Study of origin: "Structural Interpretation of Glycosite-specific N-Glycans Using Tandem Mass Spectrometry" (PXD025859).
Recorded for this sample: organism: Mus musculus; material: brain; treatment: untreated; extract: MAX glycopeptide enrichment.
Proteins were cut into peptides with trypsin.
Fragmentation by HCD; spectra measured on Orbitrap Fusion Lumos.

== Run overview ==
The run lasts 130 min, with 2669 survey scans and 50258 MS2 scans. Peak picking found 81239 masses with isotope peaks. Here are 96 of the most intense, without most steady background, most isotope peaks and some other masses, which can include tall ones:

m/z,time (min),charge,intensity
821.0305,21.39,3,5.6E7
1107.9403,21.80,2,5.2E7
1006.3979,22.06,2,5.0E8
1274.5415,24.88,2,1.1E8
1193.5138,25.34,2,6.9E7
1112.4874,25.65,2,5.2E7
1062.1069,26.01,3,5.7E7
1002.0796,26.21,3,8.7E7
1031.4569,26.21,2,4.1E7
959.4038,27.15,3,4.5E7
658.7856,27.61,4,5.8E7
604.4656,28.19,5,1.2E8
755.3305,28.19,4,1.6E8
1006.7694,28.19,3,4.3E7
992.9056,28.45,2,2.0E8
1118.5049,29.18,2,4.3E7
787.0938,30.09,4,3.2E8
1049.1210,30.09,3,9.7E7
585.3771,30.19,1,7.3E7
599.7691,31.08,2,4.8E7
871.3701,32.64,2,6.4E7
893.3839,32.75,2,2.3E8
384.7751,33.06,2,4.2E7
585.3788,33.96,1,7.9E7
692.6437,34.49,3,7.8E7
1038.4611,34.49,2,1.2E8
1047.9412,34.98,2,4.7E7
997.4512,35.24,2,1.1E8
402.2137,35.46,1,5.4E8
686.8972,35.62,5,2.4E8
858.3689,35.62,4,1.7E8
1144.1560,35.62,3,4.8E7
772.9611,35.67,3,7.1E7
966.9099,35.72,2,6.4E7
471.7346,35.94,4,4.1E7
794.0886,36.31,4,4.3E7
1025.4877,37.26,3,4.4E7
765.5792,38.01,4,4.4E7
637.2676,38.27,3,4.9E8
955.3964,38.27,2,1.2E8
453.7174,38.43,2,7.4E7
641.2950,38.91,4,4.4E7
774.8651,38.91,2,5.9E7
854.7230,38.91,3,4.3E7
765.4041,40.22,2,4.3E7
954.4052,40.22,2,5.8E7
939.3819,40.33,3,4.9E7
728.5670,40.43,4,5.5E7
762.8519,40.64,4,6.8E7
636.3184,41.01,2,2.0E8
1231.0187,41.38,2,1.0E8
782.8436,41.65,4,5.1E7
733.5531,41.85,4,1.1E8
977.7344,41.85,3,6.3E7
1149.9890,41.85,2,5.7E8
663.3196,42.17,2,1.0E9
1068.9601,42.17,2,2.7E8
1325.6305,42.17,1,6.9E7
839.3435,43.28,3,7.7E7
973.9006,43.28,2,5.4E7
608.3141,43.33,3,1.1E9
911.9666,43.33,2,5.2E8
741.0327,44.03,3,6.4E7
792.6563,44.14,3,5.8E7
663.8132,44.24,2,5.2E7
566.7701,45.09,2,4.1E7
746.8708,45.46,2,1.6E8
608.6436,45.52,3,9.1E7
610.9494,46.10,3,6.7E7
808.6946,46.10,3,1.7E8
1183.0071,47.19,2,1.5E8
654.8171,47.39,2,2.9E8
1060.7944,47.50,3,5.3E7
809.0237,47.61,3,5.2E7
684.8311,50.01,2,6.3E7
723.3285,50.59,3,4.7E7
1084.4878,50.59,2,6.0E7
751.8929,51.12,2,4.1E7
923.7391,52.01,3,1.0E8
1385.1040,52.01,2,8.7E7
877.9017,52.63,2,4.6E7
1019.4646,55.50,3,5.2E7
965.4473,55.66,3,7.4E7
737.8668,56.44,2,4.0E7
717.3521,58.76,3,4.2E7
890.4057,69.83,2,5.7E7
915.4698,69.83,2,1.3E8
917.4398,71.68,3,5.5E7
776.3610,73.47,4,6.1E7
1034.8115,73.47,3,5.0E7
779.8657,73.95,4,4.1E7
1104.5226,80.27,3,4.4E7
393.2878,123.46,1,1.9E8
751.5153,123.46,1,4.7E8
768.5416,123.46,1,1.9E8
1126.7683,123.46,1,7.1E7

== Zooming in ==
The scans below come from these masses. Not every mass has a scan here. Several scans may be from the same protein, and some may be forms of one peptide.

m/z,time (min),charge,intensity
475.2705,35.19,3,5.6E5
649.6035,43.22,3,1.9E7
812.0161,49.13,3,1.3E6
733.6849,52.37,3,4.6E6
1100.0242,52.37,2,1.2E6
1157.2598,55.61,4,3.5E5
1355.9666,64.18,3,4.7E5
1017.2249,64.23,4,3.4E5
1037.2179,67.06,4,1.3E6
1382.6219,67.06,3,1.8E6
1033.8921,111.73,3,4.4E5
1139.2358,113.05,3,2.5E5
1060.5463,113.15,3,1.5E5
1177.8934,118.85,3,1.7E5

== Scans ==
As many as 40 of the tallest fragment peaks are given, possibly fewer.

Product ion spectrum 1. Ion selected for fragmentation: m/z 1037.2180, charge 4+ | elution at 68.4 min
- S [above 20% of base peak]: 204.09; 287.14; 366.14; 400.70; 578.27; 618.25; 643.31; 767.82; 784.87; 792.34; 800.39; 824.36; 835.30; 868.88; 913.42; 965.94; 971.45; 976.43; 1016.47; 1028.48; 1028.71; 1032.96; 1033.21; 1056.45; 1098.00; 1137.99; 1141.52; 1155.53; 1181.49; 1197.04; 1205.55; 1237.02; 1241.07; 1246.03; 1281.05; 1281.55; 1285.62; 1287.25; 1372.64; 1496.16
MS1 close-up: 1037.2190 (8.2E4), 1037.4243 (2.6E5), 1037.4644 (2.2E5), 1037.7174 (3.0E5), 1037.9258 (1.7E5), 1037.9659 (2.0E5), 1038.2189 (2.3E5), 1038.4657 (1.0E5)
Match: ASQPSPPAQEAGY[Phospho]STLAQSYTPDHPSELPEEPSSPQER
Certainty: 35%
Alternative assignments: ASQPS[Phospho]PPAQEAGYSTLAQSYTPDHPSELPEEPSSPQER (15%)
The site of the modification is ambiguous.
Peak assignments under the best match: b3 = 287.14 | y7++ = 400.70 | y10++ = 578.27 | y7 = 800.39 | y17++ = 965.94 | y18++ = 1016.47 | p-NH3++++ = 1032.96 | p-NH3++++ M+1 = 1033.21 | y19++ = 1098.00 | y20++ = 1141.52 | y10 = 1155.53 | y21-NH3++ = 1197.04 | y21++ = 1205.55 | y22++ = 1241.07 | y35+++ = 1287.25 | b28++ = 1496.16

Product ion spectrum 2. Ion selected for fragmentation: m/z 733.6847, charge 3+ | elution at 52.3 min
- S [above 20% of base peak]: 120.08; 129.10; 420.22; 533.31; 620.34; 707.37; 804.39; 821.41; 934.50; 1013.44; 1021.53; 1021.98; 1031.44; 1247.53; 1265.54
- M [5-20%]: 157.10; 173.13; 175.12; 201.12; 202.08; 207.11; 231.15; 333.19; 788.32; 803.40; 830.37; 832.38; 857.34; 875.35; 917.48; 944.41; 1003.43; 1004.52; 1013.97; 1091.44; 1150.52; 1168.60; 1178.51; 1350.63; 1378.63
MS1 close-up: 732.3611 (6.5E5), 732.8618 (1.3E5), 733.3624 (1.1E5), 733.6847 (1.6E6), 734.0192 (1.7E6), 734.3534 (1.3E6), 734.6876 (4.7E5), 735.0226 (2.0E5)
Match: GVSGDREENSFSLNSSISSAR
Certainty: 99%
Peak assignments: imm F = 120.08 | a2 = 129.10 | b2 = 157.10 | int SL-CO = 173.13 | y1 = 175.12 | int SL = 201.12 | int NS = 202.08 | y3 = 333.19 | y4 = 420.22 | y5 = 533.31 | y6 = 620.34 | y7 = 707.37 | y8-H2O = 803.40 | y8-NH3 = 804.39 | y8 = 821.41 | b8 = 830.37 | y9-NH3 = 917.48 | y9 = 934.50 | b9 = 944.41 | y10 = 1021.53 | y19++ = 1021.98 | b10 = 1031.44 | a11 = 1150.52 | y11 = 1168.60 | b11 = 1178.51 | b12-H2O = 1247.53 | b12 = 1265.54 | a13 = 1350.63 | b13 = 1378.63

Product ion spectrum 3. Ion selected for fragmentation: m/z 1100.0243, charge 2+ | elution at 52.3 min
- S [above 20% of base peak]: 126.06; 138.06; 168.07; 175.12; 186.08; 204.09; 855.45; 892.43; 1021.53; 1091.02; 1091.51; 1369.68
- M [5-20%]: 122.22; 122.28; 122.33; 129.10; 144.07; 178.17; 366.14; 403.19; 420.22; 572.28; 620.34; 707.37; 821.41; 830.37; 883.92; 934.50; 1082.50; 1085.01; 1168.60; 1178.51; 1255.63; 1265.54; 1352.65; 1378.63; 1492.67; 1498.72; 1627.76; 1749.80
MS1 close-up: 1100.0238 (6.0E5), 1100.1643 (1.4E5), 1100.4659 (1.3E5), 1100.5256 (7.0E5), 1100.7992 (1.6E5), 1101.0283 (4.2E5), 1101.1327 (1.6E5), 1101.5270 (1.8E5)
Same neutral mass as scan 2, in a different charge state and at about the same time. Recurring here: scan 2's y1, y4, y6, y7, y8, y9, y10 and y11.
Match: GVSGDREENSFSLNSSISSAR
Certainty: 99%
Peak assignments: a2 = 129.10 | y1 = 175.12 | y4-NH3 = 403.19 | y4 = 420.22 | b6 = 572.28 | y6 = 620.34 | y7 = 707.37 | y8 = 821.41 | b8 = 830.37 | y16-NH3++ = 883.92 | y16++ = 892.43 | y9 = 934.50 | y10 = 1021.53 | p-H2O++ = 1091.02 | p-NH3++ = 1091.51 | y11 = 1168.60 | b11 = 1178.51 | y12 = 1255.63 | b12 = 1265.54 | y13-NH3 = 1352.65 | y13 = 1369.68 | b13 = 1378.63 | b14 = 1492.67 | y14 = 1498.72 | y15 = 1627.76

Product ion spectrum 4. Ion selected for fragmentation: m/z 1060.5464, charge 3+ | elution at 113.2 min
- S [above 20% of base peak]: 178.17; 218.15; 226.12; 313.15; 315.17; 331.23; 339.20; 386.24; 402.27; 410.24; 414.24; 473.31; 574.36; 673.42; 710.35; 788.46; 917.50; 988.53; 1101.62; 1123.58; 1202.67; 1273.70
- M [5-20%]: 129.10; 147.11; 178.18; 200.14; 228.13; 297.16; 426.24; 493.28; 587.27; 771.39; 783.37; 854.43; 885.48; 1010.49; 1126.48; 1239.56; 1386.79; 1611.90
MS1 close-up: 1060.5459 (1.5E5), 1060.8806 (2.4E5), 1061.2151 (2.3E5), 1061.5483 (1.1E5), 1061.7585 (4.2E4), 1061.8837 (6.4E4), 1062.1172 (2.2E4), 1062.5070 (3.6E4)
Match: LSNVSSS[Phospho]GSINLLESPQLATLAEDVTAALAK
Certainty: 30%
Alternative assignments: LSNVSS[Phospho]SGSINLLESPQLATLAEDVTAALAK (25%); LSNVSSSGS[Phospho]INLLESPQLATLAEDVTAALAK (25%); LSNVS[Phospho]SSGSINLLESPQLATLAEDVTAALAK (10%)
The site of the modification is ambiguous.
Peak assignments under the best match: y1-H2O = 129.10 | y1 = 147.11 | y2-H2O = 200.14 | y2 = 218.15 | int PQ = 226.12 | int IN = 228.13 | b3-H2O = 297.16 | int SPQ = 313.15 | b3 = 315.17 | y3 = 331.23 | int PQL = 339.20 | a4 = 386.24 | y4 = 402.27 | int PQLA = 410.24 | b4 = 414.24 | int SPQL = 426.24 | y5 = 473.31 | y6 = 574.36 | y7 = 673.42 | y8 = 788.46 | y9 = 917.50 | y10 = 988.53 | y11 = 1101.62 | b11 = 1126.48 | y12 = 1202.67 | b12 = 1239.56 | y13 = 1273.70 | y14 = 1386.79 | y16 = 1611.90

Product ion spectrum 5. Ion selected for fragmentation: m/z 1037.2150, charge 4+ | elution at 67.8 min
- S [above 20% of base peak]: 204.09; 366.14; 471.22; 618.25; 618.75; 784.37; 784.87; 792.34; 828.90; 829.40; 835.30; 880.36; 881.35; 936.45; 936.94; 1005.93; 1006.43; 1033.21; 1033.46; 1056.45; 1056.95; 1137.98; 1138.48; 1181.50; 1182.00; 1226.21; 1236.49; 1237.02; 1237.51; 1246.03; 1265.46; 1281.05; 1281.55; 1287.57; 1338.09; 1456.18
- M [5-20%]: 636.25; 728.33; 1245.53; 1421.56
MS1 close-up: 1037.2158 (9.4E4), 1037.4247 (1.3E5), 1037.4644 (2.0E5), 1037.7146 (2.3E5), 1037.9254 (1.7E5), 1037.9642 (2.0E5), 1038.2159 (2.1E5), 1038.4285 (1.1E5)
Match: ASQPSPPAQEAGYSTLAQSYTPDHPSELPEEPSS[Phospho]PQER
Certainty: 45%
Alternative assignments: ASQPSPPAQEAGYSTLAQSYTPDHPSELPEEPS[Phospho]SPQER (10%)
The site of the modification is ambiguous.
Peak assignments under the best match: b5 = 471.22 | y10++ = 618.25 | y10++ M+1 = 618.75 | y7 = 880.36 | y17++ = 1005.93 | y17++ M+1 = 1006.43 | y18++ = 1056.45 | y18++ M+1 = 1056.95 | y19++ = 1137.98 | y19++ M+1 = 1138.48 | y20++ = 1181.50 | y20++ M+1 = 1182.00 | y21-NH3++ = 1237.02 | y21++ = 1245.53 | y21++ M+1 = 1246.03 | y22++ = 1281.05 | y22++ M+1 = 1281.55 | b28++ = 1456.18

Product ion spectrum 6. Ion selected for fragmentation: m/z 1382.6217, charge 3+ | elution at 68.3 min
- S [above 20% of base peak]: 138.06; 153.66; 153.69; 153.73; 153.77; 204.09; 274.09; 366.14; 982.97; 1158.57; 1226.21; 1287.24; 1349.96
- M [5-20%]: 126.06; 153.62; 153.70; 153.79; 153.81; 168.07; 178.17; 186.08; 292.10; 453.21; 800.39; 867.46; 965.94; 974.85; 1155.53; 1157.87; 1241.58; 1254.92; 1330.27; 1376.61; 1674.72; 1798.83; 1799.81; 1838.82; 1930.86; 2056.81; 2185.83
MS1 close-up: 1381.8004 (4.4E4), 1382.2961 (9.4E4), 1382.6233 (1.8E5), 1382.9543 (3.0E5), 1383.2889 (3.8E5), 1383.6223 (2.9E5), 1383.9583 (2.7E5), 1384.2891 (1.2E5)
Match: ASQPS[Phospho]PPAQEAGYSTLAQSYTPDHPSELPEEPSSPQER
Certainty: 25%
Alternative assignments: ASQPSPPAQEAGYSTLAQSYT[Phospho]PDHPSELPEEPSSPQER (10%)
The site of the modification is ambiguous.
Peak assignments under the best match: b5-H3PO4 = 453.21 | y7 = 800.39 | y17++ = 965.94 | y10 = 1155.53 | y35+++ = 1287.24 | p-H3PO4+++ = 1349.96 | p-H2O+++ = 1376.61 | y17 = 1930.86

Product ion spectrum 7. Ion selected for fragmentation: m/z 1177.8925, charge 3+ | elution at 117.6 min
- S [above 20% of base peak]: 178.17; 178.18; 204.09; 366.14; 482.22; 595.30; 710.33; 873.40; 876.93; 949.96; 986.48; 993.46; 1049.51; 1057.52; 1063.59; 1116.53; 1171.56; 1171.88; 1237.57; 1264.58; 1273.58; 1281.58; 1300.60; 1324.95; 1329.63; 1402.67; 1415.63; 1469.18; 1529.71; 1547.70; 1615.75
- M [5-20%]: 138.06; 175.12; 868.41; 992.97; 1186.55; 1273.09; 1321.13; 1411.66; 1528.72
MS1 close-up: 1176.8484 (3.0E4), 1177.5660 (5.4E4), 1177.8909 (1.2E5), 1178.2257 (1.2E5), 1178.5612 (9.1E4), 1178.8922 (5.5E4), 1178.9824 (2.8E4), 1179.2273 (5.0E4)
Match: unidentified

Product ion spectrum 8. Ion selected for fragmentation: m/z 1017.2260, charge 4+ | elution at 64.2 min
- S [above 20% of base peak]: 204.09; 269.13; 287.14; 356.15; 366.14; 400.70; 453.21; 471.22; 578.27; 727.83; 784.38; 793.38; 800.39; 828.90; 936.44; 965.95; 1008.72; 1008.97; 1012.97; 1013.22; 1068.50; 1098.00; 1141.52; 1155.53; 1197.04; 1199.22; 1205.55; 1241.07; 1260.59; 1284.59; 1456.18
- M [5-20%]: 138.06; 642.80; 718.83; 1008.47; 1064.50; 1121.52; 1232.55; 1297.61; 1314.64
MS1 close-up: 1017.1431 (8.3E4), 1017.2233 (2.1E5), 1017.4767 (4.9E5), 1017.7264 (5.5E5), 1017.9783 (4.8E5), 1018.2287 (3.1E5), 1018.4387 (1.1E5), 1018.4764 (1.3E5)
Match: ASQPSPPAQEAGYSTLAQSYTPDHPSELPEEPSSPQER
Certainty: 90%
Peak assignments: b3-H2O = 269.13 | b3 = 287.14 | int PEE = 356.15 | y7++ = 400.70 | b5-H2O = 453.21 | b5 = 471.22 | y10++ = 578.27 | y7 = 800.39 | y17++ = 965.95 | p-NH3++++ = 1012.97 | p-NH3++++ M+1 = 1013.22 | b11 = 1064.50 | y19++ = 1098.00 | b12 = 1121.52 | y20++ = 1141.52 | y10 = 1155.53 | y21-NH3++ = 1197.04 | y33+++ = 1199.22 | y21++ = 1205.55 | y22-NH3++ = 1232.55 | y22++ = 1241.07 | y35+++ = 1260.59 | b13 = 1284.59 | y23++ = 1297.61 | b28++ = 1456.18

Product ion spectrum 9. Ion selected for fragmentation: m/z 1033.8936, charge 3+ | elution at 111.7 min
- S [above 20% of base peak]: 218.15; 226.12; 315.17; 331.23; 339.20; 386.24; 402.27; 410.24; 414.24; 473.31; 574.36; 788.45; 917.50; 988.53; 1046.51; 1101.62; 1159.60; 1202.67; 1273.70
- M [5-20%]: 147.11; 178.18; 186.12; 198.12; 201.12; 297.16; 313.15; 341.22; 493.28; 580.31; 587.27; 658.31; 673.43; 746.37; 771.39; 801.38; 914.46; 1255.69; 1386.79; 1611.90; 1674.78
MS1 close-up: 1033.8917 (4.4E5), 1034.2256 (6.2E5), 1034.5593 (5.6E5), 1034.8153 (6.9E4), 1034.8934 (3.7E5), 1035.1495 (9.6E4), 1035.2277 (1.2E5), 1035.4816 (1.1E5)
Match: LSNVSSSGSINLLESPQLATLAEDVTAALAK
Certainty: 99%
Peak assignments: y1 = 147.11 | int PQ-CO = 198.12 | b2 = 201.12 | y2 = 218.15 | int PQ = 226.12 | b3-H2O = 297.16 | int SPQ = 313.15 | b3 = 315.17 | y3 = 331.23 | int PQL = 339.20 | int INL = 341.22 | a4 = 386.24 | y4 = 402.27 | int PQLA = 410.24 | b4 = 414.24 | y5 = 473.31 | y6 = 574.36 | b7-NH3 = 658.31 | y7 = 673.43 | y8 = 788.45 | b9-H2O = 801.38 | b10-H2O = 914.46 | y9 = 917.50 | y10 = 988.53 | b11 = 1046.51 | y11 = 1101.62 | b12 = 1159.60 | y12 = 1202.67 | y13-H2O = 1255.69 | y13 = 1273.70 | y14 = 1386.79 | y16 = 1611.90

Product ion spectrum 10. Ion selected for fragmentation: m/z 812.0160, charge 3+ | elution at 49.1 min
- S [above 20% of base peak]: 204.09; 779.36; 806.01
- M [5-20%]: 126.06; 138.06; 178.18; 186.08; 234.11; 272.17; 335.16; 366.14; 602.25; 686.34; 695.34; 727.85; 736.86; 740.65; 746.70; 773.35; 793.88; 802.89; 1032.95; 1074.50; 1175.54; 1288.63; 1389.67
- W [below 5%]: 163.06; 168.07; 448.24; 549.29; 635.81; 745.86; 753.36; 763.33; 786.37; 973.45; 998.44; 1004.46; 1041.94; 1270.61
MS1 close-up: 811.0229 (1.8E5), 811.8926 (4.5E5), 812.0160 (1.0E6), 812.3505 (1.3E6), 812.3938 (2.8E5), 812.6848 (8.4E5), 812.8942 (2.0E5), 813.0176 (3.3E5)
Match: VDHGAEIITQS[Phospho]PSRSS[Phospho]VAS[Phospho]PR
Certainty: 30%
Alternative assignments: VDHGAEIITQS[Phospho]PSRS[Phospho]SVAS[Phospho]PR (25%); VDHGAEIITQS[Phospho]PS[Phospho]RSSVAS[Phospho]PR (5%)
The site of the modification is ambiguous.
Peak assignments under the best match: y2 = 272.17 | y10++ = 602.25 | y19+++ = 740.65 | p-H3PO4+++ = 779.36 | b14++ = 786.37 | p-H2O+++ = 806.01 | b18++ = 998.44 | b19-H3PO4++ = 1032.95 | y18++ = 1041.94

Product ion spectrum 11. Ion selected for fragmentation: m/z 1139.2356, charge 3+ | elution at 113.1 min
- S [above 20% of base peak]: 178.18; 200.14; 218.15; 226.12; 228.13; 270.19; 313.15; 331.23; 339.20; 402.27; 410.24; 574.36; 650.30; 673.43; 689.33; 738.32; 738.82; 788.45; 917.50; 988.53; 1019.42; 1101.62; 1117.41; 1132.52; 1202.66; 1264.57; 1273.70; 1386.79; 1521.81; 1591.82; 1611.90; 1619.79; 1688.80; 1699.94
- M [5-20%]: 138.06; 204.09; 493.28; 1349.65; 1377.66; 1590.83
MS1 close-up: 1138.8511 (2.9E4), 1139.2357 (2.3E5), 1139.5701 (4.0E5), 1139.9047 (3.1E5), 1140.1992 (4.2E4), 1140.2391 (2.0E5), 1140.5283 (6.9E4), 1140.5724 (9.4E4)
Match: RLS[Phospho]NVSSS[Phospho]GSINLLESPQLATLAEDVTAALAK
Certainty: 30%
Alternative assignments: RLS[Phospho]NVSS[Phospho]SGSINLLESPQLATLAEDVTAALAK (25%); RLS[Phospho]NVS[Phospho]SSGSINLLESPQLATLAEDVTAALAK (20%); RLS[Phospho]NVSSSGS[Phospho]INLLESPQLATLAEDVTAALAK (10%)
The site of the modification is ambiguous.
Peak assignments under the best match: y2-H2O = 200.14 | y2 = 218.15 | int PQ = 226.12 | int IN = 228.13 | b2 = 270.19 | int SPQ = 313.15 | y3 = 331.23 | int PQL = 339.20 | y4 = 402.27 | int PQLA = 410.24 | y6 = 574.36 | b5 = 650.30 | y7 = 673.43 | b13-H3PO4++ = 689.33 | b13++ = 738.32 | b13++ M+1 = 738.82 | y8 = 788.45 | y9 = 917.50 | y10 = 988.53 | y11 = 1101.62 | b10-H2O = 1117.41 | y12 = 1202.66 | b12-H3PO4 = 1264.57 | y13 = 1273.70 | b13-H3PO4 = 1377.66 | y14 = 1386.79 | y16 = 1611.90 | b15-H3PO4 = 1619.79

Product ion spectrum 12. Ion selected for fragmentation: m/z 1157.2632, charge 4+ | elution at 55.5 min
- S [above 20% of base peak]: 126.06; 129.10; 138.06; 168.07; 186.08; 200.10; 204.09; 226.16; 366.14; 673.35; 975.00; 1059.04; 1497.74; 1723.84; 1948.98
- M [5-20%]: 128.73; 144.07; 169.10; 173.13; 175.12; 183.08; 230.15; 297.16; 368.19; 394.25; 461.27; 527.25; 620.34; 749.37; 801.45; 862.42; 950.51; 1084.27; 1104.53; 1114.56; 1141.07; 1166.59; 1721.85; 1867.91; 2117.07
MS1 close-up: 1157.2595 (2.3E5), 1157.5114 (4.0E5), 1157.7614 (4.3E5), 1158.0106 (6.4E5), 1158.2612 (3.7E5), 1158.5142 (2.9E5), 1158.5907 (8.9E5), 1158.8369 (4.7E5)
Match: unknown

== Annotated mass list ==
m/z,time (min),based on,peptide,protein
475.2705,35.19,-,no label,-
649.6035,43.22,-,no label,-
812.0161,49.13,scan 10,VDHGAEIITQS[Phospho]PSRSS[Phospho]VAS[Phospho]PR (only a guess),"Map2, if the peptide is right"
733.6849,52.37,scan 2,GVSGDREENSFSLNSSISSAR,Map2
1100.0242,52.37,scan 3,GVSGDREENSFSLNSSISSAR,Map2
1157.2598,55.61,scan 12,no label,-
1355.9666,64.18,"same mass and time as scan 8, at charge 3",ASQPSPPAQEAGYSTLAQSYTPDHPSELPEEPSSPQER,Map2
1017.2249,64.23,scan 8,ASQPSPPAQEAGYSTLAQSYTPDHPSELPEEPSSPQER,Map2
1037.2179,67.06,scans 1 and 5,ASQPSPPAQEAGYSTLAQSYTPDHPSELPEEPSS[Phospho]PQER (only a guess),"Map2, if the peptide is right"
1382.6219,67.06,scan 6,ASQPS[Phospho]PPAQEAGYSTLAQSYTPDHPSELPEEPSSPQER (only a guess),"Map2, if the peptide is right"
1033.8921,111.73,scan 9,LSNVSSSGSINLLESPQLATLAEDVTAALAK,Map2
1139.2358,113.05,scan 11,RLS[Phospho]NVSSS[Phospho]GSINLLESPQLATLAEDVTAALAK (site uncertain),Map2
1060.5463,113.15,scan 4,LSNVSSS[Phospho]GSINLLESPQLATLAEDVTAALAK (site uncertain),Map2
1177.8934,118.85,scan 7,no label,-

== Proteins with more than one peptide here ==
- Scans 2, 3, 4, 8, 9 and 11: 4 peptides of Microtubule-associated protein 2 (Map2, P20357). These scans cover residues 622-659, 1558-1578 and 1794-1825 of its 1828 residues. Scans 1, 5, 6 and 10 may belong here too.